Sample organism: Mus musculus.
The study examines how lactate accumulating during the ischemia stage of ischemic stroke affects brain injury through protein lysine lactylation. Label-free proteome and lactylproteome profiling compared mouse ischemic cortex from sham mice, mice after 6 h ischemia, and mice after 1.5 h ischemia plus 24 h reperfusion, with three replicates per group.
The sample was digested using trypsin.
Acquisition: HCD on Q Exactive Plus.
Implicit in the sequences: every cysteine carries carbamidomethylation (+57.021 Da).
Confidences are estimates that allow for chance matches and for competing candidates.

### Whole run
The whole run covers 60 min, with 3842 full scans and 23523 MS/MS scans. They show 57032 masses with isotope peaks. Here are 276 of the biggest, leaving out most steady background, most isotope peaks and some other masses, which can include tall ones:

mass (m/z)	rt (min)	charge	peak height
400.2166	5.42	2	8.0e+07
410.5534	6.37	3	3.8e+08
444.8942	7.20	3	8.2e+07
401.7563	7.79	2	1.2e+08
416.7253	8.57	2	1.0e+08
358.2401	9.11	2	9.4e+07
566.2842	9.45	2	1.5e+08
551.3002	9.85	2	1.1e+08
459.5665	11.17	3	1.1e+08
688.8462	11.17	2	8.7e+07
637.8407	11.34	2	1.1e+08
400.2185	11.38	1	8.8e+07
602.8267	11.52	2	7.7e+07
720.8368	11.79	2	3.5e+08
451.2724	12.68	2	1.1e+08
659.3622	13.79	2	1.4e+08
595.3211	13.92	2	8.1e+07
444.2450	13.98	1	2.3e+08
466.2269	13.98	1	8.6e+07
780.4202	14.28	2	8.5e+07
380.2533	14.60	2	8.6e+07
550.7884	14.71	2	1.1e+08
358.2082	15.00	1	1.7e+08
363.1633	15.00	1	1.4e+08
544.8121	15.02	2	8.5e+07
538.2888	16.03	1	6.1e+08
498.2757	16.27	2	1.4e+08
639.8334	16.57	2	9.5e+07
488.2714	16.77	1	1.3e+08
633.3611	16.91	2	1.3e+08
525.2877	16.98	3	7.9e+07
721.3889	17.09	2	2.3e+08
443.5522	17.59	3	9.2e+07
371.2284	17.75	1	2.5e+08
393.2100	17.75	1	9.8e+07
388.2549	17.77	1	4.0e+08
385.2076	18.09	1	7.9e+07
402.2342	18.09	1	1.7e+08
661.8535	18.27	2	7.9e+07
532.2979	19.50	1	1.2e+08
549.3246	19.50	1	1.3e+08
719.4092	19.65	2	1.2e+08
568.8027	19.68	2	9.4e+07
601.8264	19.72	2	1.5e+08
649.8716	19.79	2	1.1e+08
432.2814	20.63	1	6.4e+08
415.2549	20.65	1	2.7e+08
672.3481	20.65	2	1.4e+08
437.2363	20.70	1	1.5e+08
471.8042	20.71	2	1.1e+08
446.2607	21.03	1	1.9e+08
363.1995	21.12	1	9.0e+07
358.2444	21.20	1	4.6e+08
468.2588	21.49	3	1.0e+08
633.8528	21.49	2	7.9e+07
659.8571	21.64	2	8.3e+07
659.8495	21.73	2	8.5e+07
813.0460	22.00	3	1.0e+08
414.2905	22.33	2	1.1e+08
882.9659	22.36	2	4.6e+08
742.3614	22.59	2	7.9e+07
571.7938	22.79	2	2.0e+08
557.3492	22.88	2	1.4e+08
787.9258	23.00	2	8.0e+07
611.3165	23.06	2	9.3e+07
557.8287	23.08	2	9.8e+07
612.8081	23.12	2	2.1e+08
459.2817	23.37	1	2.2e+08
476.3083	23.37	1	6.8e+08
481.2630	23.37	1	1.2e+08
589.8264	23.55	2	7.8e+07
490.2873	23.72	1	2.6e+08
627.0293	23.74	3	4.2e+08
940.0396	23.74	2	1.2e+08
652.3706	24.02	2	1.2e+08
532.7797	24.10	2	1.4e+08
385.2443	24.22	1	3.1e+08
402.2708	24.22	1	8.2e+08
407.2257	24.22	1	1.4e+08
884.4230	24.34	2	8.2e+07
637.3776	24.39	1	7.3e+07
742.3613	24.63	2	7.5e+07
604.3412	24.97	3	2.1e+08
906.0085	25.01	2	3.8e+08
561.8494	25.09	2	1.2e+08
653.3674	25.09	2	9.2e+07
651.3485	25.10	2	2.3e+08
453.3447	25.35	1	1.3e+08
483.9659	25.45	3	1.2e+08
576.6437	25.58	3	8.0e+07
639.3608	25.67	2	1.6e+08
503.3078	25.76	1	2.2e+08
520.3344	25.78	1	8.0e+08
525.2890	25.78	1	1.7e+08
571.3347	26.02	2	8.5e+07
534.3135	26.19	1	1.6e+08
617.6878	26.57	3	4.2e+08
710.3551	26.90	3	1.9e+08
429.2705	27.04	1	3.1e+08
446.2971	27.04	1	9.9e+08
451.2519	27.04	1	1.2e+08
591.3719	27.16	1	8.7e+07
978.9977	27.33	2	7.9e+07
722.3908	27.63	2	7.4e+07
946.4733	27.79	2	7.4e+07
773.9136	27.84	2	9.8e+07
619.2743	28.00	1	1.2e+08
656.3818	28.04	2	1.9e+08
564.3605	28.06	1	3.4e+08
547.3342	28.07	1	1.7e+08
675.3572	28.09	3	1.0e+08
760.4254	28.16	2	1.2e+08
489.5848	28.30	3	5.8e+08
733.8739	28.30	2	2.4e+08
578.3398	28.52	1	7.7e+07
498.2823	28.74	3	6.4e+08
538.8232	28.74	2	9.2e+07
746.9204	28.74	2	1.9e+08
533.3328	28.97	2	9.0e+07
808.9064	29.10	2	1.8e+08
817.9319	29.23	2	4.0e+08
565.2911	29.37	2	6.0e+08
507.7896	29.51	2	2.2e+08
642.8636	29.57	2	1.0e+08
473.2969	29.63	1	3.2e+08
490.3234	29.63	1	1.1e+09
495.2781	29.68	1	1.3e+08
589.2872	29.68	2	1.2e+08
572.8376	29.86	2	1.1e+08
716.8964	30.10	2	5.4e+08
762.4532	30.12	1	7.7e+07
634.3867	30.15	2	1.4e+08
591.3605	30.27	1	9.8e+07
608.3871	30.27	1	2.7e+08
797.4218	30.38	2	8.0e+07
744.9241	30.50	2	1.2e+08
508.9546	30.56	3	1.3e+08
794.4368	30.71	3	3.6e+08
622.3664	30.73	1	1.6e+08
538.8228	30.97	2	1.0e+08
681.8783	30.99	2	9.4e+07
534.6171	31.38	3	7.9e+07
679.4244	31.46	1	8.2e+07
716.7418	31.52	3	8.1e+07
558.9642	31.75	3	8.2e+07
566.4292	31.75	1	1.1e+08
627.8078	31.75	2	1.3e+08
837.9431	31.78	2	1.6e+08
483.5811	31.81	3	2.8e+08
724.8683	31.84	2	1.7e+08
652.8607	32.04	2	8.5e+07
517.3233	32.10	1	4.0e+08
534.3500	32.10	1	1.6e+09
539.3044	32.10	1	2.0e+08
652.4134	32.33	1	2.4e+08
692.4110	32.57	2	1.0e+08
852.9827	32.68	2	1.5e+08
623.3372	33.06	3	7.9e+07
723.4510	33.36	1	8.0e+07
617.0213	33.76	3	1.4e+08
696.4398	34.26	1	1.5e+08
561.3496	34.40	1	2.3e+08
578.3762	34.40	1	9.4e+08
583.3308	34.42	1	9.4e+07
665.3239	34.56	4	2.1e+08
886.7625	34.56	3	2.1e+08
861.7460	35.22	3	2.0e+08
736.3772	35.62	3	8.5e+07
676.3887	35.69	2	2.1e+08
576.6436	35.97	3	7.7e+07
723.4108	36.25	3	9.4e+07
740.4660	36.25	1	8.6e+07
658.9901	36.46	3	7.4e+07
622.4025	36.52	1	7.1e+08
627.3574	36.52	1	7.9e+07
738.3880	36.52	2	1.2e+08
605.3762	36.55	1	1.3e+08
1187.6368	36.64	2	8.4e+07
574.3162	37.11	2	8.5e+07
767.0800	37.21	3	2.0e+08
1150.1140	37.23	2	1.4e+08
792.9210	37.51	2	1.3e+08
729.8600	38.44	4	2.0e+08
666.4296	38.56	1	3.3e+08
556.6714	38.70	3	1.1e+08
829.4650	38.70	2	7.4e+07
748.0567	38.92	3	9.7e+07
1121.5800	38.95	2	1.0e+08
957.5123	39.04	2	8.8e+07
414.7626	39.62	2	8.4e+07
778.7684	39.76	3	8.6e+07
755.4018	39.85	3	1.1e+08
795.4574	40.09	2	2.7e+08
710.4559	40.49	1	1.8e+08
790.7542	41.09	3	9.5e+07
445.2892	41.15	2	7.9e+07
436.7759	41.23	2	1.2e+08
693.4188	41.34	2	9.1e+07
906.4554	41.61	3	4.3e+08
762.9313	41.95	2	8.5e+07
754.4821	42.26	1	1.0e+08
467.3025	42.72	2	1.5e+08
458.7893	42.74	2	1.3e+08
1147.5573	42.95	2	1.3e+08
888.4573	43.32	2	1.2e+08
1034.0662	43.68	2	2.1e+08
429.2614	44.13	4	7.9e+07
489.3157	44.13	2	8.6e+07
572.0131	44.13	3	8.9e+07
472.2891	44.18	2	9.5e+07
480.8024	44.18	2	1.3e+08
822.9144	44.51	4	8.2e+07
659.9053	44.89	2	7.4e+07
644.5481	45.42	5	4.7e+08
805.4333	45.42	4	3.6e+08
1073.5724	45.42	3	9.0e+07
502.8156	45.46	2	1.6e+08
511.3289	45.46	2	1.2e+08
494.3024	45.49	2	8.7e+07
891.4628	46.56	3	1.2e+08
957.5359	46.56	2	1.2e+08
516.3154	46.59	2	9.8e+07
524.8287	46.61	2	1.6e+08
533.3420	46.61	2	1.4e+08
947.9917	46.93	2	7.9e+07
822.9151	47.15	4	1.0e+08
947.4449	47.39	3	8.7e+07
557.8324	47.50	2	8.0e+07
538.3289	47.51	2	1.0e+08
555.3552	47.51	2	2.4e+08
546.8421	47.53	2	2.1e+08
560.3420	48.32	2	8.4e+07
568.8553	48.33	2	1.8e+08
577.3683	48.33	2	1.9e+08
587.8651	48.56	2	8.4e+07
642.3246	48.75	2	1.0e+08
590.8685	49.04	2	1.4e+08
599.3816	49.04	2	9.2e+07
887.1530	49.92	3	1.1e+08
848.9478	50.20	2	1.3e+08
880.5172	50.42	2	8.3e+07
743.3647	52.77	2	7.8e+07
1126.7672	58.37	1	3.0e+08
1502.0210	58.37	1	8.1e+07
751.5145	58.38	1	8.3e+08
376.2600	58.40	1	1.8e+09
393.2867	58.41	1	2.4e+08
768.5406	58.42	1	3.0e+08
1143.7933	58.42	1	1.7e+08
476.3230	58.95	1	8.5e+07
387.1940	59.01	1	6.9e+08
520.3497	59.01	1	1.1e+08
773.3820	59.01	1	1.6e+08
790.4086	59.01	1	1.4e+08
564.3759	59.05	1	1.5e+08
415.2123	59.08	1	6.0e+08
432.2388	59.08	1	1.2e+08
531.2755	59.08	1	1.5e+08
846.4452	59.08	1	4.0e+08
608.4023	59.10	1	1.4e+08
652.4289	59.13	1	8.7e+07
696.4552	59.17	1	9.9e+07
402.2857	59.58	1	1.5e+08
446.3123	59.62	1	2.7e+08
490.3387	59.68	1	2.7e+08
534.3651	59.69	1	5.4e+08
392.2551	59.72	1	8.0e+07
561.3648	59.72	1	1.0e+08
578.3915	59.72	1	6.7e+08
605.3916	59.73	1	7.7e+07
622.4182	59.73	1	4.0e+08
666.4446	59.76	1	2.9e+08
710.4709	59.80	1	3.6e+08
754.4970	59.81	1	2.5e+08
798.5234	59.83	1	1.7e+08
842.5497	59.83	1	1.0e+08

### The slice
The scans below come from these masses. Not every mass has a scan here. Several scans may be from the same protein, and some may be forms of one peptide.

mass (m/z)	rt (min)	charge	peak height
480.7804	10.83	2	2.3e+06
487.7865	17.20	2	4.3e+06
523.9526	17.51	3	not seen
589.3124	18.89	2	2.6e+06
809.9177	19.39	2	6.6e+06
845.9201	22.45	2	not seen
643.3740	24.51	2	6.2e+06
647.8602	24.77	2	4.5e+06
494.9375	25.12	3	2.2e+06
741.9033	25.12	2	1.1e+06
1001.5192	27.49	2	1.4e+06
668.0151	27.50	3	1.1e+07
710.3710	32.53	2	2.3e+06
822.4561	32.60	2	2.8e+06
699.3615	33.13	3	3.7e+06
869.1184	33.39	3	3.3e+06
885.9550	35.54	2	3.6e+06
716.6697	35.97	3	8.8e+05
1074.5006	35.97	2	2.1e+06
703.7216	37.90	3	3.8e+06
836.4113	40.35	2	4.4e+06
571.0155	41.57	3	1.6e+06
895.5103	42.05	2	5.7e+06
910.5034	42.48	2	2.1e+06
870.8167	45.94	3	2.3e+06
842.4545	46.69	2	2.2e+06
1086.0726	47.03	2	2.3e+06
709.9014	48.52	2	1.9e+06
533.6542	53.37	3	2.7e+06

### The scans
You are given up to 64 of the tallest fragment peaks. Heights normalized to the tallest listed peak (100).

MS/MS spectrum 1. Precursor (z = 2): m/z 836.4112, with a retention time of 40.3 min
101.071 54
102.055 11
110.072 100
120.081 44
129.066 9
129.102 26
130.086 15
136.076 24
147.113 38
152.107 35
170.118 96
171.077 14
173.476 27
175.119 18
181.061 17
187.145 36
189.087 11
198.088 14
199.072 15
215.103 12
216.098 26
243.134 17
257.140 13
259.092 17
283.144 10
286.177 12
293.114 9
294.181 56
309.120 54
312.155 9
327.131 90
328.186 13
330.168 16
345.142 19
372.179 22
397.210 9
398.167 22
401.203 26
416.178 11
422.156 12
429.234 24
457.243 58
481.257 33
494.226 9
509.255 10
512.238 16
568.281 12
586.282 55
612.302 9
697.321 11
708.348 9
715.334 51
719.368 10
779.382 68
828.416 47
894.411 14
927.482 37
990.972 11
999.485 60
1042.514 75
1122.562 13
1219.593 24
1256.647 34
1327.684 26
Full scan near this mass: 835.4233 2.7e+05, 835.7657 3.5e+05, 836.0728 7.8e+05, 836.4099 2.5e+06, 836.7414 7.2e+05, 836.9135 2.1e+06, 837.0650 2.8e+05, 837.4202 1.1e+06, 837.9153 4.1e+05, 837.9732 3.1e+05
Candidates, best first:
1. ESQAK(+86.04)DVIEEYFK, probable, 90%
From: Small ribosomal subunit protein eS12 (Rps12, P63323)
Labelled peaks:
ion	m/z
y1+ +K	147.11
y2+ +F	294.18
y3+ +Y	457.24
y4+ +E	586.28
y5+ +E	715.33
y6+ +I	828.42
y7+ +V	927.48
y8+ +D	1042.51
y9+ +K(+86.04)	1256.65
y10+ +A	1327.68
b3+ +ESQ	345.14
b4+ +A	416.18
y1-H2O+	129.10
y1-NH3+	130.09
y4-H2O+	568.28
y5-H2O+	697.32
y11-H2O++	719.37
b2-H2O+	199.07
b3-H2O+	327.13
b4-H2O+	398.17
b5-H2O+	612.30
a1+	102.06
a2+	189.09
int(SQ-H2O)	198.09
int(DV)	215.10
int(SQ)	216.10
int(IE)	243.13
int(EE)	259.09
int(AK(+86.04))	286.18
int(EY)	293.11
int(DVI)	328.19
int(K(+86.04)D)	330.17
int(IEE)	372.18
int(AK(+86.04)D)	401.20
int(EEY)	422.16
int(K(+86.04)DV)	429.23
imm(Q)	101.07
imm(F)	120.08
imm(Y)	136.08

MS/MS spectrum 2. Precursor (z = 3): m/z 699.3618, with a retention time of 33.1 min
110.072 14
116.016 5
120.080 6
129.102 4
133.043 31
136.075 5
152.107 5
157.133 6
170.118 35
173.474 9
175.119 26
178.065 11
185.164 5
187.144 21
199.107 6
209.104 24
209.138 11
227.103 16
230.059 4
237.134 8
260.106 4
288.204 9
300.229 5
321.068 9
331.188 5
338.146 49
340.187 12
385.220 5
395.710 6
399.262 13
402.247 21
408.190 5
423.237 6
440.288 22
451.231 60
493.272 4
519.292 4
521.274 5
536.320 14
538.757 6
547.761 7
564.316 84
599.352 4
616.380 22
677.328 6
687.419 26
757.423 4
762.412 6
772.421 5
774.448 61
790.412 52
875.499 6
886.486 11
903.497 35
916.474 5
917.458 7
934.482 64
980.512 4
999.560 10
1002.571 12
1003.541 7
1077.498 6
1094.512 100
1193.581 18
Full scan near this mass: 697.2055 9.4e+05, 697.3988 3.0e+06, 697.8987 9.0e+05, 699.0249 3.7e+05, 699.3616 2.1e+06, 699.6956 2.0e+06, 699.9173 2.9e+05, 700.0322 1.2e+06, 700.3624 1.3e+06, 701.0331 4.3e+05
Candidates, best first:
1. AHEILPELVCCSAK(+86.04)NLR, probable, 90%
From: T-complex protein 1 subunit theta (Cct8, P42932)
Labelled peaks:
ion	m/z
y1+ +R	175.12
y2+ +L	288.20
y3+ +N	402.25
y4+ +K(+86.04)	616.38
y5+ +A	687.42
y6+ +S	774.45
y7+ +C	934.48
y8+ +C	1094.51
y8++	547.76
y9+ +V	1193.58
b2+ +AH	209.10
b3+ +E	338.15
b4+ +I	451.23
b5+ +L	564.32
b6++ +P	331.19
b7+ +E	790.41
b7++	395.71
b8+ +L	903.50
b9+ +V	1002.57
y3-NH3+	385.22
y4-NH3+	599.35
y6-NH3+	757.42
y7-H2O+	916.47
y7-NH3+	917.46
y8-H2O++	538.76
a4+	423.24
a5+	536.32
a7+	762.41
a8+	875.50
int(PE-CO)	199.11
int(PE)	227.10
int(VC)	260.11
int(CC)	321.07
int(LPE)	340.19
imm(H)	110.07
imm(C(cam))	133.04

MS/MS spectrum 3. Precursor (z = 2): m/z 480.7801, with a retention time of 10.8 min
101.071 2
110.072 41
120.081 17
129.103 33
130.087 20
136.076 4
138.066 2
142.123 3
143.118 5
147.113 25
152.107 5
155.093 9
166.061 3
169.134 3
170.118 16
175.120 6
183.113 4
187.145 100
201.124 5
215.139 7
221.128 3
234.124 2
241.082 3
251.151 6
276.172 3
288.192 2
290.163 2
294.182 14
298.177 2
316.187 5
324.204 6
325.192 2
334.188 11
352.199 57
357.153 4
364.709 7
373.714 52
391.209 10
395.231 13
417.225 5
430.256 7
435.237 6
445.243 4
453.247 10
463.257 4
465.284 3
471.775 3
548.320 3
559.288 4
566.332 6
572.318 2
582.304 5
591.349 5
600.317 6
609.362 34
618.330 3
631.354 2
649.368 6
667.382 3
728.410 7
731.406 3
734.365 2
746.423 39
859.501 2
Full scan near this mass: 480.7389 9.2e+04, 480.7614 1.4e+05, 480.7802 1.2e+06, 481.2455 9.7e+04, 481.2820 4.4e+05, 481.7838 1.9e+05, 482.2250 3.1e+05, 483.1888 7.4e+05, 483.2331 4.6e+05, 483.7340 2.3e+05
Candidates, best first:
1. TLHK(+86.04)TFK, probable, 90%
From: Lupus La protein homolog (Ssb, P32067)
Labelled peaks:
ion	m/z
y1+ +K	147.11
y2+ +F	294.18
y3+ +T	395.23
y4+ +K(+86.04)	609.36
y5+ +H	746.42
y5++	373.71
y6+ +L	859.50
y6++	430.26
b2+ +TL	215.14
b3+ +H	352.20
b4+ +K(+86.04)	566.33
b5+ +T	667.38
y1-H2O+	129.10
y1-NH3+	130.09
y2-H2O+	276.17
y4-H2O+	591.35
y5-H2O+	728.41
y5-H2O++	364.71
b4-H2O+	548.32
b5-H2O+	649.37
b5-H2O++	325.19
a2+	187.15
a3+	324.20
p-H2O++	471.78
int(LH)	251.15
int(K(+86.04)T-CO)	288.19
int(K(+86.04)T-H2O)	298.18
int(K(+86.04)T)	316.19
int(HK(+86.04)T-H2O)	435.24
int(K(+86.04)TF-H2O)	445.24
int(HK(+86.04)T)	453.25
int(K(+86.04)TF)	463.26
int(LHK(+86.04))	465.28
int(HK(+86.04)TF)	600.32
imm(H)	110.07
imm(F)	120.08

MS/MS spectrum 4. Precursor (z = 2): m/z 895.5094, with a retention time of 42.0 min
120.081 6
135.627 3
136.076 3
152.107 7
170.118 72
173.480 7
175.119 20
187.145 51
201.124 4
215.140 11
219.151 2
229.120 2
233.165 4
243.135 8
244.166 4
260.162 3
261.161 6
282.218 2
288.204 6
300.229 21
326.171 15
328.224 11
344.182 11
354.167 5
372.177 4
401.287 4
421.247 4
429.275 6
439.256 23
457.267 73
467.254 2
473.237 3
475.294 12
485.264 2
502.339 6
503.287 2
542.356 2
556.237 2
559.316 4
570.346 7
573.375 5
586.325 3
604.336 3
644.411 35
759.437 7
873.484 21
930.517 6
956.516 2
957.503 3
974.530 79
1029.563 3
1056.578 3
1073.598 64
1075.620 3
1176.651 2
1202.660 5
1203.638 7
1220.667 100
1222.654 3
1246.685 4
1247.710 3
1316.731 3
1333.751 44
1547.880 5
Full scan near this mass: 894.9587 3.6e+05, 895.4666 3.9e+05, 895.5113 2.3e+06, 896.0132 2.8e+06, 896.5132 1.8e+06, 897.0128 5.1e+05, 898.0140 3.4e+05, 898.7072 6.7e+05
Candidates, best first:
1. LEK(+86.04)LFVTNDAATILR, probable, 90%
From: T-complex protein 1 subunit theta (Cct8, P42932)
Labelled peaks:
ion	m/z
y1+ +R	175.12
y2+ +L	288.20
y3+ +I	401.29
y4+ +T	502.34
y5+ +A	573.38
y6+ +A	644.41
y7+ +D	759.44
y8+ +N	873.48
y9+ +T	974.53
y10+ +V	1073.60
y11+ +F	1220.67
y12+ +L	1333.75
y13+ +K(+86.04)	1547.88
b2+ +LE	243.14
b3+ +K(+86.04)	457.27
b4+ +L	570.35
y9-H2O+	956.52
y9-NH3+	957.50
y10-NH3+	1056.58
y11-H2O+	1202.66
y11-NH3+	1203.64
y12-NH3+	1316.73
b3-H2O+	439.26
a2+	215.14
a3+	429.28
a4+	542.36
int(VT)	201.12
int(LF-CO)	233.17
int(LF)	261.16
int(K(+86.04)L-CO)	300.23
int(EK(+86.04)-H2O)	326.17
int(K(+86.04)L)	328.22
int(EK(+86.04))	344.18
int(K(+86.04)LF)	475.29
int(EK(+86.04)LF)	604.34
imm(F)	120.08

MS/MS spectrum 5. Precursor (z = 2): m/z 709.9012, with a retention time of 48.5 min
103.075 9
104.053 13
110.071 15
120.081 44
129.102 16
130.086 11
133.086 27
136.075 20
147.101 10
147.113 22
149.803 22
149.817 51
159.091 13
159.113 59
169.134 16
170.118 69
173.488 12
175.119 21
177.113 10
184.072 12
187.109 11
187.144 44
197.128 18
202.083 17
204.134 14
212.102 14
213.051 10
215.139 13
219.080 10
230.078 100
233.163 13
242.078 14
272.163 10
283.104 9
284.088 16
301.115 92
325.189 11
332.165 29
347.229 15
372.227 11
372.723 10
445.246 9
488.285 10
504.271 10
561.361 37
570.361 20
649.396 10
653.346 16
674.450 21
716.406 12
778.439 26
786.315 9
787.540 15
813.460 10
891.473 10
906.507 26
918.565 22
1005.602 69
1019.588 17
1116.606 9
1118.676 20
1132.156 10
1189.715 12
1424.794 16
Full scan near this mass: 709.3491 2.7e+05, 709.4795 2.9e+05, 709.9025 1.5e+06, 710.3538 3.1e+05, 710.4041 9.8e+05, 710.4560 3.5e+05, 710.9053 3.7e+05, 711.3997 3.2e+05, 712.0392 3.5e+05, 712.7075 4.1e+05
Candidates, best first:
1. NDALSMIIK(+86.04)SLK, probable, 90%
From: Ubiquitin carboxyl-terminal hydrolase 9X (Usp9x, P70398)
Labelled peaks:
ion	m/z
y1+ +K	147.11
y3+ +SL	347.23
y4+ +K(+86.04)	561.36
y5+ +I	674.45
y6+ +I	787.54
y7+ +M	918.57
y8+ +S	1005.60
y9+ +L	1118.68
y10+ +A	1189.72
b2+ +ND	230.08
b3+ +A	301.12
y1-H2O+	129.10
y1-NH3+	130.09
b2-NH3+	213.05
b3-H2O+	283.10
b3-NH3+	284.09
a2+	202.08
int(ALS)	272.16
int(LSM)	332.17
int(LSMI)	445.25
imm(M)	104.05

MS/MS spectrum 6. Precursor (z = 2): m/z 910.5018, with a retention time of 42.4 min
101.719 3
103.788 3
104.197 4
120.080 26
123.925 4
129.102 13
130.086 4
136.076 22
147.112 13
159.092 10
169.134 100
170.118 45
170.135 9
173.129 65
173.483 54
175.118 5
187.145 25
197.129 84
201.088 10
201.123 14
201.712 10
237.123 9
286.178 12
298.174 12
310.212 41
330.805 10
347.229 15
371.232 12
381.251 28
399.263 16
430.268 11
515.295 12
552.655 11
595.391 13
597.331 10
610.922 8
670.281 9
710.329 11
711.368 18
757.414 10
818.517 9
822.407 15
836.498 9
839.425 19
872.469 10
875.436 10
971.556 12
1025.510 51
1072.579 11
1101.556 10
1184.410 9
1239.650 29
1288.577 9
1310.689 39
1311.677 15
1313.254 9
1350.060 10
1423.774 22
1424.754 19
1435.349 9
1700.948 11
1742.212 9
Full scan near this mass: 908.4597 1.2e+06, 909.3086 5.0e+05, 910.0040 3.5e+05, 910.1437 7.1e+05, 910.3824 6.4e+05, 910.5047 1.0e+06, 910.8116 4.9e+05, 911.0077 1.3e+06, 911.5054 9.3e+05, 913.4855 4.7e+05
Candidates, best first:
1. SIPVLAK(+86.04)WQNSYSIK, probable, 90%
From: Ubiquitin-conjugating enzyme E2 variant 2 (Ube2v2, Q9D2M8)
Labelled peaks:
ion	m/z
y1+ +K	147.11
y3+ +SI	347.23
y5+ +SY	597.33
y6+ +N	711.37
y7+ +Q	839.43
y8+ +W	1025.51
y9+ +K(+86.04)	1239.65
y11+ +LA	1423.77
b2+ +SI	201.12
b3+ +P	298.17
b11+	1310.69
y1-H2O+	129.10
y1-NH3+	130.09
y7-NH3+	822.41
a2+	173.13
int(IPV)	310.21
int(PVLA)	381.25
int(LAK(+86.04))	399.26
imm(Y)	136.08
imm(W)	159.09

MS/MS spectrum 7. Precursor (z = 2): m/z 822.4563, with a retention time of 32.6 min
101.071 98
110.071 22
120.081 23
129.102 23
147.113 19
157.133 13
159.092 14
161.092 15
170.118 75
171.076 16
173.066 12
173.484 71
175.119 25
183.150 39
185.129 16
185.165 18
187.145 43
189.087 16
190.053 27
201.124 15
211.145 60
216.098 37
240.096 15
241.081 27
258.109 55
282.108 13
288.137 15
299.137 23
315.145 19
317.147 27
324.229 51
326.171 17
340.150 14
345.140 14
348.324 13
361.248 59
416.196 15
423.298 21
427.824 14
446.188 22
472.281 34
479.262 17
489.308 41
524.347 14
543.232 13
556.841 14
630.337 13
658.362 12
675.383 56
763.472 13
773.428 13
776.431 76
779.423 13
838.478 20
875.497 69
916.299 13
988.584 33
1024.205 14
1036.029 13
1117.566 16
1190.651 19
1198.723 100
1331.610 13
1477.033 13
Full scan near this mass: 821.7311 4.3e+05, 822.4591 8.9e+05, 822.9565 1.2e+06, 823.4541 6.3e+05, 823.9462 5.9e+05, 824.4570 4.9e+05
Candidates, best first:
1. TSQEPLIVTWQK(+86.04)K, probable, 90%
From: OX-2 membrane glycoprotein (Cd200, O54901)
Labelled peaks:
ion	m/z
y1+ +K	147.11
y2+ +K(+86.04)	361.25
y3+ +Q	489.31
y4+ +W	675.38
y5+ +T	776.43
y6+ +V	875.50
y7+ +I	988.58
y9+ +PL	1198.72
b2+ +TS	189.09
b3+ +Q	317.15
b4+ +E	446.19
y1-H2O+	129.10
y3-NH3+	472.28
y4-NH3+	658.36
b2-H2O+	171.08
b3-H2O+	299.14
a2+	161.09
int(PLI)	324.23
int(SQE)	345.14
int(TWQ)	416.20
int(PLIV)	423.30
int(PLIVT)	524.35
imm(Q)	101.07
imm(W)	159.09

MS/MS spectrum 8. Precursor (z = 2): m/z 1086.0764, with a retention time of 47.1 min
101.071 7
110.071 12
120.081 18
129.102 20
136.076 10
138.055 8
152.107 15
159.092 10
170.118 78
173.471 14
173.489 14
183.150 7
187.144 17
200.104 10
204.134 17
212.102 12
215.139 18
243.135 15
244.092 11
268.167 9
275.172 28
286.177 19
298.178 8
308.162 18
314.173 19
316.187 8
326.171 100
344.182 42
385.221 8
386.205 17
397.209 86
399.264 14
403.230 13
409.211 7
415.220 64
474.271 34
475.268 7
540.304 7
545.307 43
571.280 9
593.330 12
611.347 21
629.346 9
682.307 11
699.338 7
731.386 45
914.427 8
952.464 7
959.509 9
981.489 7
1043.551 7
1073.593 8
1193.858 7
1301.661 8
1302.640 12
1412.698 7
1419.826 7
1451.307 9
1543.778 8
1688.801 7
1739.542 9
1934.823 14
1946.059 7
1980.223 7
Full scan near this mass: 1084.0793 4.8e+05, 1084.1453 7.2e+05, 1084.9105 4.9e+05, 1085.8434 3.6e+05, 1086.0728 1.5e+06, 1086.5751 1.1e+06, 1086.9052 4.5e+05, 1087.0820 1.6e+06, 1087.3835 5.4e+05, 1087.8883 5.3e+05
Candidates, best first:
1. EK(+86.04)ALTLQDLDNIWAAQAGK, probable, 90%
From: Ubiquitin carboxyl-terminal hydrolase 9X (Usp9x, P70398)
Labelled peaks:
ion	m/z
y2+ +GK	204.13
y3+ +A	275.17
y4+ +Q	403.23
y5+ +A	474.27
y6+ +A	545.31
y7+ +W	731.39
y12+	1301.66
b2+ +EK(+86.04)	344.18
b3+ +A	415.22
b5+ +LT	629.35
y1-H2O+	129.10
y4-H2O+	385.22
y4-NH3+	386.21
y13-NH3+	1412.70
b2-H2O+	326.17
b3-H2O+	397.21
b5-H2O+	611.35
a2+	316.19
int(LT-CO)	187.14
int(AQ)	200.10
int(LT)	215.14
int(QD)	244.09
int(K(+86.04)A)	286.18
int(K(+86.04)AL)	399.26
imm(Q)	101.07
imm(W)	159.09

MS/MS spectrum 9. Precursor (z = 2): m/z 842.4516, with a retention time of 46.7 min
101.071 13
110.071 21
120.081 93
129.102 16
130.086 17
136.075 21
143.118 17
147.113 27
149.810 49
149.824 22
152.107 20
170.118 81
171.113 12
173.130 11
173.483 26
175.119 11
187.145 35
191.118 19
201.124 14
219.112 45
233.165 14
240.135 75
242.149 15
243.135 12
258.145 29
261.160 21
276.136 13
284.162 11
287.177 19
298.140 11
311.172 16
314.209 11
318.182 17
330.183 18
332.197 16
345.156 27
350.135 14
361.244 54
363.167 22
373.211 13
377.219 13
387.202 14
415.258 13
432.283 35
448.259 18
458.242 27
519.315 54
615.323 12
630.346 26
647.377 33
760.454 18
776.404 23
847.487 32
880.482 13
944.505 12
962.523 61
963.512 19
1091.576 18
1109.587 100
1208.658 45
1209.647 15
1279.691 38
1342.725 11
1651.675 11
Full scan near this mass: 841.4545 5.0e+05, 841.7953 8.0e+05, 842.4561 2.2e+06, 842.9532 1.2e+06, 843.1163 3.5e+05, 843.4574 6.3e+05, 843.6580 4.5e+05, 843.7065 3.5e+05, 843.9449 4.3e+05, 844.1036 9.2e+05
Candidates, best first:
1. GSIFAVFDSIQSAK(+86.04)K, probable, 90%
From: Lupus La protein homolog (Ssb, P32067)
Labelled peaks:
ion	m/z
y1+ +K	147.11
y2+ +K(+86.04)	361.24
y3+ +A	432.28
y4+ +S	519.32
y5+ +Q	647.38
y6+ +I	760.45
y7+ +S	847.49
y8+ +D	962.52
y9+ +F	1109.59
y10+ +V	1208.66
y11+ +A	1279.69
b3+ +GSI	258.15
y1-H2O+	129.10
y1-NH3+	130.09
y3-NH3+	415.26
y5-NH3+	630.35
y8-H2O+	944.51
y9-H2O+	1091.58
b3-H2O+	240.14
b4-H2O+	387.20
b5-H2O+	458.24
int(AV-CO)	143.12
int(AV)	171.11
int(SI-CO)	173.13
int(FA-CO)	191.12
int(SI)	201.12
int(FA)	219.11
int(IF-CO)	233.17
int(IQ)	242.15
int(IF)	261.16
int(FAV)	318.18
int(IFA)	332.20
int(FDS)	350.14
int(SAK(+86.04))	373.21
imm(Q)	101.07
imm(F)	120.08

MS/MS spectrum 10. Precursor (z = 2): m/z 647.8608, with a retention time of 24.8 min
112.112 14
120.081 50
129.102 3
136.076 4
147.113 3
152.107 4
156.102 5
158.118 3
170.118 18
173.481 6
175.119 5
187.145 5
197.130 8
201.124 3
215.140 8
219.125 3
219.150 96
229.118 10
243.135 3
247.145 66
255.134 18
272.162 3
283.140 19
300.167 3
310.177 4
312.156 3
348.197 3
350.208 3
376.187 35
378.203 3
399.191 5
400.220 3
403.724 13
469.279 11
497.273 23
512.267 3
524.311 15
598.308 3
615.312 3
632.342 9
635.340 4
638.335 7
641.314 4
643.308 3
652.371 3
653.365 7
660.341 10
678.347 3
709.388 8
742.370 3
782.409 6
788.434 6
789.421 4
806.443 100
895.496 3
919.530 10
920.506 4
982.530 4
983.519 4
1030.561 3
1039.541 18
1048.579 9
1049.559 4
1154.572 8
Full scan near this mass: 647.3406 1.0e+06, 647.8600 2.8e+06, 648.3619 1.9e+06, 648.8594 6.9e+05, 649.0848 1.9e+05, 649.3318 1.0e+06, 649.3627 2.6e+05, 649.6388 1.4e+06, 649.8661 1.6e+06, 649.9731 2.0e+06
Candidates, best first:
1. FVEIPGQK(+86.04)YK, probable, 90%
From: Lupus La protein homolog (Ssb, P32067)
Labelled peaks:
ion	m/z
y1+ +K	147.11
y2+ +Y	310.18
y3+ +K(+86.04)	524.31
y4+ +Q	652.37
y5+ +G	709.39
y6+ +P	806.44
y6++	403.72
y7+ +I	919.53
y8+ +E	1048.58
b2+ +FV	247.15
b3+ +E	376.19
y1-H2O+	129.10
y4-NH3+	635.34
y6-NH3+	789.42
y8-H2O+	1030.56
a2+	219.15
int(VE-CO)	201.12
int(EI-CO)	215.14
int(VE)	229.12
int(EI)	243.14
int(PGQ)	283.14
int(K(+86.04)Y-CO)	350.21
int(K(+86.04)Y)	378.20
int(GQK(+86.04))	400.22
int(PGQK(+86.04))	497.27
int(PGQK(+86.04)Y)	660.34
imm(F)	120.08
imm(Y)	136.08

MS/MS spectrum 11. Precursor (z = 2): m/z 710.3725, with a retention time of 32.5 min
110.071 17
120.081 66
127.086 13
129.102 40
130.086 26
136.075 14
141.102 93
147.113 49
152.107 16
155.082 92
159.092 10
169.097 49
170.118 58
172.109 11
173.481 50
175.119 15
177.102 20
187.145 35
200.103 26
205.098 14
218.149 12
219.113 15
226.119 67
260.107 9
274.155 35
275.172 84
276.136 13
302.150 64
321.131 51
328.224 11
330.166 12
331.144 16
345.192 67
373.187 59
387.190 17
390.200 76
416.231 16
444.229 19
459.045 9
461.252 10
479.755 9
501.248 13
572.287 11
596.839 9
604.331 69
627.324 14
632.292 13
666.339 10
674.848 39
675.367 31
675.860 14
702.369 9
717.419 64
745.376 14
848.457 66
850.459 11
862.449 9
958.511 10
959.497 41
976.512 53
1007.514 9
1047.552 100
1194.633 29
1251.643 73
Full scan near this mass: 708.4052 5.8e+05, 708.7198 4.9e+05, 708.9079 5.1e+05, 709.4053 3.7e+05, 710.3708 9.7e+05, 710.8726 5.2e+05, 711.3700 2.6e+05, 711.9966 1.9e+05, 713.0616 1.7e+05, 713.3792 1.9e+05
Candidates, best first:
1. APGFAQMLK(+86.04)DGAK, probable, 90%
From: T-complex protein 1 subunit theta (Cct8, P42932)
Labelled peaks:
ion	m/z
y1+ +K	147.11
y2+ +A	218.15
y3+ +G	275.17
y4+ +D	390.20
y5+ +K(+86.04)	604.33
y6+ +L	717.42
y7+ +M	848.46
y8+ +Q	976.51
y9+ +A	1047.55
y11+ +GF	1251.64
y12++ +P	674.85
b2+ +AP	169.10
b3+ +G	226.12
b4+ +F	373.19
b5+ +A	444.23
b6+ +Q	572.29
y1-H2O+	129.10
y1-NH3+	130.09
y8-H2O+	958.51
y8-NH3+	959.50
y8-H2O++	479.76
y12-NH3++	666.34
a2+	141.10
a4+	345.19
a5+	416.23
int(PG-CO)	127.09
int(PG)	155.08
int(AQ-CO)	172.11
int(GF-CO)	177.10
int(AQ)	200.10
int(GF)	205.10
int(FA)	219.11
int(QM)	260.11
int(GFA)	276.14
int(PGF)	302.15
int(LK(+86.04))	328.22
int(K(+86.04)D)	330.17
int(AQM)	331.14
int(K(+86.04)DG)	387.19
int(PGFAQ)	501.25
int(PGFAQM)	632.29
imm(F)	120.08

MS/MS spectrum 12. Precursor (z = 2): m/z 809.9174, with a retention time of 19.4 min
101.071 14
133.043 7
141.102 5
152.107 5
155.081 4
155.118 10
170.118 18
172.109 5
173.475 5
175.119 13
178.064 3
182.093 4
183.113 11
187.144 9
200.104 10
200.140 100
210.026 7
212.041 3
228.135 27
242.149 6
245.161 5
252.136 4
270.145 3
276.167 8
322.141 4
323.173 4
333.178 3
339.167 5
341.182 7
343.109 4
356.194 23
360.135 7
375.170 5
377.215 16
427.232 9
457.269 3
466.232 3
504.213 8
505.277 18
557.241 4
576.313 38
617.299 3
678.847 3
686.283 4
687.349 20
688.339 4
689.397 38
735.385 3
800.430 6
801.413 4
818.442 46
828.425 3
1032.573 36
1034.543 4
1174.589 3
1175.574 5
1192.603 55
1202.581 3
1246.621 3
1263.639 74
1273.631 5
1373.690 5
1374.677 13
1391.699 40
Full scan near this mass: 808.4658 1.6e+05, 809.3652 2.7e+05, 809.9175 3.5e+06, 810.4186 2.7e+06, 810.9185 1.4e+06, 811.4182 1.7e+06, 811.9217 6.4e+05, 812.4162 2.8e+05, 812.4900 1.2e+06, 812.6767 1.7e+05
Candidates, best first:
1. NIQACK(+86.04)ELAQTTR, probable, 90%
From: T-complex protein 1 subunit theta (Cct8, P42932)
Labelled peaks:
ion	m/z
y1+ +R	175.12
y2+ +T	276.17
y3+ +T	377.22
y4+ +Q	505.28
y5+ +A	576.31
y6+ +L	689.40
y7+ +E	818.44
y8+ +K(+86.04)	1032.57
y9+ +C	1192.60
y10+ +A	1263.64
y11+ +Q	1391.70
b2+ +NI	228.14
b3+ +Q	356.19
b4+ +A	427.23
y7-H2O+	800.43
y9-H2O+	1174.59
y9-NH3+	1175.57
y10-NH3+	1246.62
y11-H2O+	1373.69
y11-NH3+	1374.68
y11-H2O++	687.35
b3-NH3+	339.17
a2+	200.14
int(QA-CO)	172.11
int(QA)	200.10
int(IQ)	242.15
int(QAC)	360.14
int(CK(+86.04))	375.17
int(K(+86.04)EL)	457.27
int(CK(+86.04)E)	504.21
int(CK(+86.04)EL)	617.30
imm(Q)	101.07
imm(C(cam))	133.04

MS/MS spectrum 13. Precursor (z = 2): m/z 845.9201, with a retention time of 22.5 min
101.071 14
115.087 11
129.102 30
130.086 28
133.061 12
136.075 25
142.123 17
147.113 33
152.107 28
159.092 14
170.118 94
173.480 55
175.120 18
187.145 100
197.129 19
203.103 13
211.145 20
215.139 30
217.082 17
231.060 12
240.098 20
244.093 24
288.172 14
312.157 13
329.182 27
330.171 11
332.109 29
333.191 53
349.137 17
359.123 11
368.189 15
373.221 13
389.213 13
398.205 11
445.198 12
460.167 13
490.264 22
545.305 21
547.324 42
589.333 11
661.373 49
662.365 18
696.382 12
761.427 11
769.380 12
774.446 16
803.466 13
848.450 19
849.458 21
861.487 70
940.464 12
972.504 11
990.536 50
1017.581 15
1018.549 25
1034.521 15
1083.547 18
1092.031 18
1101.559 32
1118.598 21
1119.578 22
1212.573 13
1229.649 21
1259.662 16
Candidates, best first:
1. ITDDQQESLNK(+86.04)WK, probable, 90%
From: Lupus La protein homolog (Ssb, P32067)
Labelled peaks:
ion	m/z
y1+ +K	147.11
y2+ +W	333.19
y3+ +K(+86.04)	547.32
y4+ +N	661.37
y5+ +L	774.45
y6+ +S	861.49
y7+ +E	990.54
y8+ +Q	1118.60
b2+ +IT	215.14
b3+ +D	330.17
b4+ +D	445.20
y1-H2O+	129.10
y1-NH3+	130.09
y7-H2O+	972.50
y8-NH3+	1101.56
b2-H2O+	197.13
b3-H2O+	312.16
a2+	187.15
int(TDD)	332.11
int(DDQ)	359.12
int(TDDQ)	460.17
imm(Q)	101.07
imm(W)	159.09

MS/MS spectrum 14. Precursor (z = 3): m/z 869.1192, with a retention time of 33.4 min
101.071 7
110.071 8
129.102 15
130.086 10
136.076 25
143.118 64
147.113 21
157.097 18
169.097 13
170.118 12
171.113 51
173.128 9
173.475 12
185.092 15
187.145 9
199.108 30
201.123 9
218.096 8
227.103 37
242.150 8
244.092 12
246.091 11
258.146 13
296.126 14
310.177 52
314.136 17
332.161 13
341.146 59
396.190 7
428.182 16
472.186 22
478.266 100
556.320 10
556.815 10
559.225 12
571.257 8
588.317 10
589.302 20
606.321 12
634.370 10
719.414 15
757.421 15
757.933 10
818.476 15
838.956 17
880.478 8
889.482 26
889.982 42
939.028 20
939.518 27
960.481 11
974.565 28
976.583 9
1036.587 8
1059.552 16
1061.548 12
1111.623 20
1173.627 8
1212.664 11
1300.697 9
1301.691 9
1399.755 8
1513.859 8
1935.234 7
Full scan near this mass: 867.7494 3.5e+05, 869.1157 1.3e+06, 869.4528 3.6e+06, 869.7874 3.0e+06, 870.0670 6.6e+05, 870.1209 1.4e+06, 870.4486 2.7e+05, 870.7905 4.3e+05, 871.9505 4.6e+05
Candidates, best first:
1. AVSPENMVTYSK(+86.04)THGVVIQPAYK, probable, 90%
From: OX-2 membrane glycoprotein (Cd200, O54901)
Labelled peaks:
ion	m/z
y1+ +K	147.11
y2+ +Y	310.18
y4+ +PA	478.27
y5+ +Q	606.32
y6+ +I	719.41
y7+ +V	818.48
y9+ +GV	974.57
y10+ +H	1111.62
y10++	556.32
y11+ +T	1212.66
y13+ +SK(+86.04)	1513.86
y13++	757.42
y14++ +Y	838.96
y15++ +T	889.48
y16++ +V	939.03
y18++ +NM	1061.55
b2+ +AV	171.11
b3+ +S	258.15
y1-H2O+	129.10
y1-NH3+	130.09
y5-NH3+	589.30
y15-H2O++	880.48
a2+	143.12
int(GV)	157.10
int(PA)	169.10
int(VT-CO)	173.13
int(SP)	185.09
int(PE-CO)	199.11
int(VT)	201.12
int(NM-CO)	218.10
int(PE)	227.10
int(IQ)	242.15
int(EN)	244.09
int(NM)	246.09
int(SPE-H2O)	296.13
int(SPE)	314.14
int(PAY)	332.16
int(PEN)	341.15
int(PENM)	472.19
int(PENMV)	571.26
imm(Q)	101.07
imm(H)	110.07
imm(Y)	136.08
y15++ 13C	889.98

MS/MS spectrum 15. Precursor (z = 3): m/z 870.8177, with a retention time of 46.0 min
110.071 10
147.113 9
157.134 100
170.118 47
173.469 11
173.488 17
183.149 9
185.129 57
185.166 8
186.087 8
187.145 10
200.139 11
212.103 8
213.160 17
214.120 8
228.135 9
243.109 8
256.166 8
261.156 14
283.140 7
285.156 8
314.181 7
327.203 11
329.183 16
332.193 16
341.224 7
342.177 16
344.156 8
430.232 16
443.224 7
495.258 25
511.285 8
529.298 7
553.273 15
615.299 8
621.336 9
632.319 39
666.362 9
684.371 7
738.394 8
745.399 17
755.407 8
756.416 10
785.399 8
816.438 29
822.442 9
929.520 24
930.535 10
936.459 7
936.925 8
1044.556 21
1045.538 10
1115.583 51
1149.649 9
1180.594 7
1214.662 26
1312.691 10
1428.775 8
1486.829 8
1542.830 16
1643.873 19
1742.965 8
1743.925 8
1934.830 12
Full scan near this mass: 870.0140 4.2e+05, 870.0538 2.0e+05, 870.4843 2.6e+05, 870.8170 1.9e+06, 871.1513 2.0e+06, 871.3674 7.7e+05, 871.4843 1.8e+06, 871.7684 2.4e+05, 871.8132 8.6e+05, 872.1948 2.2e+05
Candidates, best first:
1. AIAGTGANVIVTGGK(+86.04)VADIALHYANK, probable, 90%
From: T-complex protein 1 subunit theta (Cct8, P42932)
Labelled peaks:
ion	m/z
y1+ +K	147.11
y2+ +N	261.16
y3+ +A	332.19
y4+ +Y	495.26
y5+ +H	632.32
y6+ +L	745.40
y7+ +A	816.44
y8+ +I	929.52
y9+ +D	1044.56
y10+ +A	1115.58
y11+ +V	1214.66
y12+ +K(+86.04)	1428.78
y14+ +GG	1542.83
y15+ +T	1643.87
y15++	822.44
y16+ +V	1742.97
b2+ +AI	185.13
b3+ +A	256.17
b9+	755.41
y3-H2O+	314.18
y5-NH3+	615.30
a2+	157.13
int(VI-CO)	185.17
int(AN)	186.09
int(VI)	213.16
int(NV)	214.12
int(GAN)	243.11
int(ANV)	285.16
int(NVI)	327.20
int(GGK(+86.04))	329.18
int(GANV)	342.18
int(TGAN)	344.16
int(TGGK(+86.04))	430.23
imm(H)	110.07

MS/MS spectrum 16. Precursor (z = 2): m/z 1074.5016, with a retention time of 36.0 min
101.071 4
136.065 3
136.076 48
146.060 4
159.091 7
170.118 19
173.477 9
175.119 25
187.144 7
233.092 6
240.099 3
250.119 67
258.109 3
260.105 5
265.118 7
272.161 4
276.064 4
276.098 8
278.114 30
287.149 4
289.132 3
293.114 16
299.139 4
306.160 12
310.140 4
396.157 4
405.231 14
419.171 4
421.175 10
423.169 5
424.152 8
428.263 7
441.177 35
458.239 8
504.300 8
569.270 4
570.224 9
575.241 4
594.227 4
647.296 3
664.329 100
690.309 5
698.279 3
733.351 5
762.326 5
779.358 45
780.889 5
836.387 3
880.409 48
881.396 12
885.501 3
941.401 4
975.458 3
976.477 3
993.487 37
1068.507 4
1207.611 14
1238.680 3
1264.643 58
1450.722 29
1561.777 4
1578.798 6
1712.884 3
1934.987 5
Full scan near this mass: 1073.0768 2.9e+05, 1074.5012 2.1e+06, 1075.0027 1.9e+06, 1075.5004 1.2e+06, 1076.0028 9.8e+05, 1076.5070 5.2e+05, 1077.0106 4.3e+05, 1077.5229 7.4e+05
Candidates, best first:
1. NYYEQWGK(+86.04)LTDCVVMR, probable, 90%
From: Heterogeneous nuclear ribonucleoproteins A2/B1 (Hnrnpa2b1, O88569)
Labelled peaks:
ion	m/z
y1+ +R	175.12
y2+ +M	306.16
y3+ +V	405.23
y4+ +V	504.30
y5+ +C	664.33
y6+ +D	779.36
y7+ +T	880.41
y8+ +L	993.49
y9+ +K(+86.04)	1207.61
y10+ +G	1264.64
y11+ +W	1450.72
y12+ +Q	1578.80
b2+ +NY	278.11
b3+ +Y	441.18
b4+ +E	570.22
b5+ +Q	698.28
y2-NH3+	289.13
y5-NH3+	647.30
y6-NH3+	762.33
y12-H2O++	780.89
b2-H2O+	260.11
b3-H2O+	423.17
b3-NH3+	424.15
a2+	250.12
int(EQ-H2O)	240.10
int(EQ)	258.11
int(YE-CO)	265.12
int(GK(+86.04))	272.16
int(DC)	276.06
int(YE)	293.11
int(YEQ)	421.18
int(WGK(+86.04))	458.24
imm(Q)	101.07
imm(Y)	136.08
imm(W)	159.09

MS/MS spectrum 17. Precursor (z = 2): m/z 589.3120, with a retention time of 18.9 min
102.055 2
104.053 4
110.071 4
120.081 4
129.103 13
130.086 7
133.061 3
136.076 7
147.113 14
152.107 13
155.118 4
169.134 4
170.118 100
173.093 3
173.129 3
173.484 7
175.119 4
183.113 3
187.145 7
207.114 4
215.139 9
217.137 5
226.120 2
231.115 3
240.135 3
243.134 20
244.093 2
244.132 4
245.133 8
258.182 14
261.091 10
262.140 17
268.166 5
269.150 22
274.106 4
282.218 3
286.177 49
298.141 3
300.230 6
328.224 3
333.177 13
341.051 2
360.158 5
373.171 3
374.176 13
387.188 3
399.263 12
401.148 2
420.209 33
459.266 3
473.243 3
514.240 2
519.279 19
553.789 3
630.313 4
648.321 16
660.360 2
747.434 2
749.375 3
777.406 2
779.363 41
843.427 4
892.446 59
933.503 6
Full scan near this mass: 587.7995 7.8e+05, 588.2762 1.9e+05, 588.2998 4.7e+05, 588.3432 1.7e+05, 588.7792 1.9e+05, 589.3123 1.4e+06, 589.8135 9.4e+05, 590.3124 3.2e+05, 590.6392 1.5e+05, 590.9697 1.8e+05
Candidates, best first:
1. AK(+86.04)LMEVSADK, probable, 90%
From: Lupus La protein homolog (Ssb, P32067)
Labelled peaks:
ion	m/z
y1+ +K	147.11
y2+ +D	262.14
y3+ +A	333.18
y4+ +S	420.21
y5+ +V	519.28
y6+ +E	648.32
y7+ +M	779.36
y8+ +L	892.45
y9++ +K(+86.04)	553.79
b2+ +AK(+86.04)	286.18
b3+ +L	399.26
y1-H2O+	129.10
y1-NH3+	130.09
y2-H2O+	244.13
y6-H2O+	630.31
b2-H2O+	268.17
b2-NH3+	269.15
a2+	258.18
int(LM-CO)	217.14
int(LM)	245.13
int(ME)	261.09
int(SAD)	274.11
int(K(+86.04)L-CO)	300.23
int(K(+86.04)L)	328.22
int(MEV)	360.16
int(VSAD)	373.17
int(LME)	374.18
int(EVSA)	387.19
int(K(+86.04)LM)	459.27
int(LMEV)	473.24
imm(E)	102.06
imm(M)	104.05

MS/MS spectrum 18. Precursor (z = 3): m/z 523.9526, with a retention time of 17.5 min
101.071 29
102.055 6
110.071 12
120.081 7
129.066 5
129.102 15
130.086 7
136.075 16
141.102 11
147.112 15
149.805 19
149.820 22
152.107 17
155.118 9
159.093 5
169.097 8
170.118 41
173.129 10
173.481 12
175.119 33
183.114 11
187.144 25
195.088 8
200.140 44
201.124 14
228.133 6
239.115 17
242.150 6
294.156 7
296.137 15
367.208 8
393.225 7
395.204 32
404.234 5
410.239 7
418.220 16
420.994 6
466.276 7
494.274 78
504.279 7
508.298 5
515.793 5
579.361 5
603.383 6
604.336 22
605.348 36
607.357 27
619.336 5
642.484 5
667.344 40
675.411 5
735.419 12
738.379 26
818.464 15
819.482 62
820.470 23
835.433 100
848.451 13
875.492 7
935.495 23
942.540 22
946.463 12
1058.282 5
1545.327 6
Candidates, best first:
1. THGVVIQPAYK(+86.04)DR, probable, 90%
From: OX-2 membrane glycoprotein (Cd200, O54901)
Labelled peaks:
ion	m/z
y1+ +R	175.12
y3+ +K(+86.04)D	504.28
y4+ +Y	667.34
y5+ +A	738.38
y6+ +P	835.43
y6++	418.22
b2+ +TH	239.12
b3+ +G	296.14
b4+ +V	395.20
b5+ +V	494.27
b6+ +I	607.36
b7+ +Q	735.42
y7-NH3+	946.46
a4+	367.21
a5+	466.28
a6+	579.36
int(HGV)	294.16
int(HGVV)	393.23
int(IQPA)	410.24
imm(Q)	101.07
imm(H)	110.07
imm(Y)	136.08

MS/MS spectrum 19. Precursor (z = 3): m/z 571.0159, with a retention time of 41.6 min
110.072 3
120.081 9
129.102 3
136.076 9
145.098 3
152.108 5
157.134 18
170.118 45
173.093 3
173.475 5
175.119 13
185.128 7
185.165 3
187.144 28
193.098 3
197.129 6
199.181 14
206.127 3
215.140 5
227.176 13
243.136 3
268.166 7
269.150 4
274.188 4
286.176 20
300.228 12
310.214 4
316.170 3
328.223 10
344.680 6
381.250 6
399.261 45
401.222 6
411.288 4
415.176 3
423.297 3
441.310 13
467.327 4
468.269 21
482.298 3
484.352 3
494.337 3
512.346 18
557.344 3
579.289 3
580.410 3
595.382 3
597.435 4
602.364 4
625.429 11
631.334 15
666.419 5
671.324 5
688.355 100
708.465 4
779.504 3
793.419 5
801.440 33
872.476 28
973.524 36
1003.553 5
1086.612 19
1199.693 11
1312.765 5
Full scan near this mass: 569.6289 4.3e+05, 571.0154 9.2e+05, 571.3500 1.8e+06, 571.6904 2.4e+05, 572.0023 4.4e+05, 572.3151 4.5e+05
Candidates, best first:
1. IAK(+86.04)LLLTAIGYGHVR, probable, 90%
From: Ubiquitin carboxyl-terminal hydrolase 9X (Usp9x, P70398)
Labelled peaks:
ion	m/z
y1+ +R	175.12
y2+ +V	274.19
y3++ +H	206.13
y4+ +G	468.27
y5+ +Y	631.33
y5++	316.17
y6+ +G	688.36
y6++	344.68
y7+ +I	801.44
y7++	401.22
y8+ +A	872.48
y9+ +T	973.52
y10+ +L	1086.61
y11+ +L	1199.69
y12+ +L	1312.77
b2+ +IA	185.13
b3+ +K(+86.04)	399.26
b4+ +L	512.35
b5+ +L	625.43
y6-NH3+	671.32
b3-H2O+	381.25
b4-H2O+	494.34
a2+	157.13
a4+	484.35
a5+	597.44
int(TA-CO)	145.10
int(TA)	173.09
int(LT-CO)	187.14
int(LT-H2O)	197.13
int(LL-CO)	199.18
int(LT)	215.14
int(LL)	227.18
int(AK(+86.04))	286.18
int(K(+86.04)L-CO)	300.23
int(K(+86.04)L)	328.22
int(GYGH)	415.18
int(K(+86.04)LL)	441.31
imm(H)	110.07
imm(Y)	136.08

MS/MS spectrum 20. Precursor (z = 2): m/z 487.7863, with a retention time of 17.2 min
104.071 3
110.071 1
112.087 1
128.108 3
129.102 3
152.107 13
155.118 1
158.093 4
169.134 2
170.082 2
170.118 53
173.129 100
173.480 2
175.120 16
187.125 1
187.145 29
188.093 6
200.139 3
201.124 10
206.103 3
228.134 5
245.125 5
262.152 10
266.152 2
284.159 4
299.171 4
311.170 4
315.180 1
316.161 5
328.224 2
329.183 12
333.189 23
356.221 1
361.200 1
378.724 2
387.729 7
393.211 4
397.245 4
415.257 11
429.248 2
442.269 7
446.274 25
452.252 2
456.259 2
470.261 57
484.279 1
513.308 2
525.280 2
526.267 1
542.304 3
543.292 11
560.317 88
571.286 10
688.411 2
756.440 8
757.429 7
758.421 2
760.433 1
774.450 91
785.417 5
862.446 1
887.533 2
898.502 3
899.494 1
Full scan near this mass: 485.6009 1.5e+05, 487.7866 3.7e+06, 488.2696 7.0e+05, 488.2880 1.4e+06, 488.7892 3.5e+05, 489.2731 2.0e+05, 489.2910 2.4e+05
Candidates, best first:
1. SLK(+86.04)NLASR, probable, 90%
From: Ubiquitin carboxyl-terminal hydrolase 9X (Usp9x, P70398)
Labelled peaks:
ion	m/z
y1+ +R	175.12
y2+ +S	262.15
y3+ +A	333.19
y4+ +L	446.27
y5+ +N	560.32
y6+ +K(+86.04)	774.45
y6++	387.73
y7+ +L	887.53
b2+ +SL	201.12
b3+ +K(+86.04)	415.26
y1-NH3+	158.09
y2-NH3+	245.13
y3-H2O+	315.18
y3-NH3+	316.16
y4-NH3+	429.25
y5-H2O+	542.30
y5-NH3+	543.29
y6-H2O+	756.44
y6-NH3+	757.43
y6-H2O++	378.72
b3-H2O+	397.25
a2+	173.13
int(NL-CO)	200.14
int(NL)	228.13
int(NLA)	299.17
int(LK(+86.04))	328.22
int(K(+86.04)N)	329.18
int(LK(+86.04)N)	442.27
int(K(+86.04)NLA)	513.31
imm(R-NH3)	112.09

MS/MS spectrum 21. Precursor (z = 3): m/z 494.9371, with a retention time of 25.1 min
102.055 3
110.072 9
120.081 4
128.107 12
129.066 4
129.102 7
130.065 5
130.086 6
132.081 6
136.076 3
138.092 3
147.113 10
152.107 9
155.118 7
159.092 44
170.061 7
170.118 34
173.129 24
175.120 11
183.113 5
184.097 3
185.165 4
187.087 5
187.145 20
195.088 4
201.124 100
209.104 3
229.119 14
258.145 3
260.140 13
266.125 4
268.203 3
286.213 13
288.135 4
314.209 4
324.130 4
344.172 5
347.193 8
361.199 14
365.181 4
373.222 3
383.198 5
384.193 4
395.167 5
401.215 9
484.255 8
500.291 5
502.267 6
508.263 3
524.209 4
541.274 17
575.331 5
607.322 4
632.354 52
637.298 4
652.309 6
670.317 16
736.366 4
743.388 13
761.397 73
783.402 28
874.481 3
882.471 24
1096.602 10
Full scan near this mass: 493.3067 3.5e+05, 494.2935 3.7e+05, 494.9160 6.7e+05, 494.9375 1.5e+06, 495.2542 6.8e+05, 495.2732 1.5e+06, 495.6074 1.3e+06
Candidates, best first:
1. VTWK(+86.04)VLEGHAEK, probable, 90%
From: Lupus La protein homolog (Ssb, P32067)
Labelled peaks:
ion	m/z
y1+ +K	147.11
y3+ +AE	347.19
y4+ +H	484.26
y5+ +G	541.27
y6+ +E	670.32
y7+ +L	783.40
y8+ +V	882.47
y9+ +K(+86.04)	1096.60
b2+ +VT	201.12
y1-H2O+	129.10
y1-NH3+	130.09
y2-H2O+	258.15
y6-H2O+	652.31
y7-H2O++	383.20
b2-H2O+	183.11
a2+	173.13
int(GH)	195.09
int(HA)	209.10
int(TW-CO)	260.14
int(GHA)	266.13
int(K(+86.04)V-CO)	286.21
int(TW)	288.14
int(K(+86.04)V)	314.21
int(EGH)	324.13
int(EGHA)	395.17
int(WK(+86.04)V)	500.29
int(TWK(+86.04))	502.27
imm(E)	102.06
imm(H)	110.07
imm(W)	159.09

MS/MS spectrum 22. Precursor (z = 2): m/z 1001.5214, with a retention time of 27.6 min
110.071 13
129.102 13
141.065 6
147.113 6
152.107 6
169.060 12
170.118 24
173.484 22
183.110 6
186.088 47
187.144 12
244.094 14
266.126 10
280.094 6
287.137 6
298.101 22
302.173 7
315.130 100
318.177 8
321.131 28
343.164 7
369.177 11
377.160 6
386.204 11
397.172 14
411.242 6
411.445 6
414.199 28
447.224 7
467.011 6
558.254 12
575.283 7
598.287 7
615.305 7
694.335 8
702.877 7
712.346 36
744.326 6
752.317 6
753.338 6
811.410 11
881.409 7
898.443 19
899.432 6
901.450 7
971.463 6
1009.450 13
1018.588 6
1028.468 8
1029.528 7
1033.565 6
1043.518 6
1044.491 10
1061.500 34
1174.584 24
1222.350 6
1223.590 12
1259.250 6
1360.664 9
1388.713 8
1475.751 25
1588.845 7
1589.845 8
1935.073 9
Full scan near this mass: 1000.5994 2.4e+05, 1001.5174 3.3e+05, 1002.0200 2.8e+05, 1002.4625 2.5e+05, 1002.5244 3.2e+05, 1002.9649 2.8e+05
Candidates, best first:
1. ANEVISK(+86.04)LYSVHQEGNK, probable, 90%
From: T-complex protein 1 subunit theta (Cct8, P42932)
Labelled peaks:
ion	m/z
y1+ +K	147.11
y3+ +GN	318.18
y4+ +E	447.22
y5+ +Q	575.28
y6+ +H	712.35
y7+ +V	811.41
y8+ +S	898.44
y9+ +Y	1061.50
y10+ +L	1174.58
y11+ +K(+86.04)	1388.71
y12+ +S	1475.75
y13+ +I	1588.85
b2+ +AN	186.09
b3+ +E	315.13
b4+ +V	414.20
y1-H2O+	129.10
y5-NH3+	558.25
y6-H2O+	694.34
y8-NH3+	881.41
y9-NH3+	1044.49
b2-NH3+	169.06
b3-NH3+	298.10
b4-NH3+	397.17
a3+	287.14
a4+	386.20
int(NE)	244.09
int(HQ)	266.13
int(SK(+86.04))	302.17
int(NEV)	343.16
imm(H)	110.07
y13+ 13C	1589.85

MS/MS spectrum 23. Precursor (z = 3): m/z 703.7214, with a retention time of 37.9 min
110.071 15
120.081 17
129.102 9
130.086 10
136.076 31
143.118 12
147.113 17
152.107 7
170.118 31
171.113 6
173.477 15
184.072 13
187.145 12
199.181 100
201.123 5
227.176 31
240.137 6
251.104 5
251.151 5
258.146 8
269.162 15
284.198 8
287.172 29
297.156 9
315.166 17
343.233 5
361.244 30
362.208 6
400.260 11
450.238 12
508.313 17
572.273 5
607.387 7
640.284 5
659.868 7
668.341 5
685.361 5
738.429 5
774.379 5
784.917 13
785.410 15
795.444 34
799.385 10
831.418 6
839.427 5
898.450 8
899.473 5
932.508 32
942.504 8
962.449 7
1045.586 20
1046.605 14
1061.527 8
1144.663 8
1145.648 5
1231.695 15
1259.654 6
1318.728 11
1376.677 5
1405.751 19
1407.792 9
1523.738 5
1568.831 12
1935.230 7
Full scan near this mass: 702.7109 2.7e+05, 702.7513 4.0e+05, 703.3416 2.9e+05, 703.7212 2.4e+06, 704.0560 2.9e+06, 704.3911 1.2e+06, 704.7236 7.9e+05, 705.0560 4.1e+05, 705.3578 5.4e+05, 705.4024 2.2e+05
Candidates, best first:
1. ILGSGIYSSSVLHGMVFK(+86.04)K, probable, 90%
From: T-complex protein 1 subunit theta (Cct8, P42932)
Labelled peaks:
ion	m/z
y1+ +K	147.11
y2+ +K(+86.04)	361.24
y3+ +F	508.31
y4+ +V	607.39
y5+ +M	738.43
y6+ +G	795.44
y7+ +H	932.51
y8+ +L	1045.59
y9+ +V	1144.66
y10+ +S	1231.70
y11+ +S	1318.73
y11++	659.87
y12+ +S	1405.75
y13+ +Y	1568.83
y13++	784.92
b2+ +IL	227.18
b3+ +G	284.20
y1-H2O+	129.10
y1-NH3+	130.09
y2-H2O+	343.23
a2+	199.18
int(LG-CO)	143.12
int(LG)	171.11
int(LGS-H2O)	240.14
int(YS)	251.10
int(LH)	251.15
int(LGS)	258.15
int(LGSG)	315.17
int(FK(+86.04))	362.21
imm(H)	110.07
imm(F)	120.08
imm(Y)	136.08

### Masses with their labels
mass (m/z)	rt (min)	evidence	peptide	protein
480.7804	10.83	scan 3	TLHK(+86.04)TFK	Ssb
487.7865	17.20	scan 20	SLK(+86.04)NLASR	Usp9x
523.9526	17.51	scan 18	THGVVIQPAYK(+86.04)DR	Cd200
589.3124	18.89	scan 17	AK(+86.04)LMEVSADK	Ssb
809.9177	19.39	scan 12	NIQACK(+86.04)ELAQTTR	Cct8
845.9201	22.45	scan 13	ITDDQQESLNK(+86.04)WK	Ssb
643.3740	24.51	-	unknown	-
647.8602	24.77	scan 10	FVEIPGQK(+86.04)YK	Ssb
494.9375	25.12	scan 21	VTWK(+86.04)VLEGHAEK	Ssb
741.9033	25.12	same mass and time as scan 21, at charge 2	VTWK(+86.04)VLEGHAEK	Ssb
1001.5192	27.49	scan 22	ANEVISK(+86.04)LYSVHQEGNK	Cct8
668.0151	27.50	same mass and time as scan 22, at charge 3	ANEVISK(+86.04)LYSVHQEGNK	Cct8
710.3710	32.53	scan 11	APGFAQMLK(+86.04)DGAK	Cct8
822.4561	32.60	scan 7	TSQEPLIVTWQK(+86.04)K	Cd200
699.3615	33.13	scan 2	AHEILPELVCCSAK(+86.04)NLR	Cct8
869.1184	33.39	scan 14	AVSPENMVTYSK(+86.04)THGVVIQPAYK	Cd200
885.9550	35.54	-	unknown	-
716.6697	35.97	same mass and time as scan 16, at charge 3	NYYEQWGK(+86.04)LTDCVVMR	Hnrnpa2b1
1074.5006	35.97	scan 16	NYYEQWGK(+86.04)LTDCVVMR	Hnrnpa2b1
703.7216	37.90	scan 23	ILGSGIYSSSVLHGMVFK(+86.04)K	Cct8
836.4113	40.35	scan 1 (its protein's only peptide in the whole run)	ESQAK(+86.04)DVIEEYFK	Rps12 (rests on one peptide)
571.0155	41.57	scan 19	IAK(+86.04)LLLTAIGYGHVR	Usp9x
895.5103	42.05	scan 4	LEK(+86.04)LFVTNDAATILR	Cct8
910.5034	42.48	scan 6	SIPVLAK(+86.04)WQNSYSIK	Ube2v2
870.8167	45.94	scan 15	AIAGTGANVIVTGGK(+86.04)VADIALHYANK	Cct8
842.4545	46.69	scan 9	GSIFAVFDSIQSAK(+86.04)K	Ssb
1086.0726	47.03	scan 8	EK(+86.04)ALTLQDLDNIWAAQAGK	Usp9x
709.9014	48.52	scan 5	NDALSMIIK(+86.04)SLK	Usp9x
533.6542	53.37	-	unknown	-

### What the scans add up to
- Scans 2, 4, 11, 12, 15, 22 and 23: 7 peptides of T-complex protein 1 subunit theta (Cct8, P42932). These scans cover residues 8-20, 32-44, 60-74, 139-155, 207-225, 282-307 and 460-476 of its 548 residues.
- Scans 3, 9, 10, 13, 17 and 21: 6 peptides of Lupus La protein homolog (Ssb, P32067). These scans cover residues 77-86, 145-176, 300-311 and 317-329 of its 415 residues.
- Scans 5, 8, 19 and 20: 4 peptides of Ubiquitin carboxyl-terminal hydrolase 9X (Usp9x, P70398). These scans cover residues 304-320, 423-441 and 1154-1168 of its 2559 residues.
- Scans 7, 14 and 18: 3 peptides of OX-2 membrane glycoprotein (Cd200, O54901). These scans cover residues 55-67 and 69-93 of its 278 residues.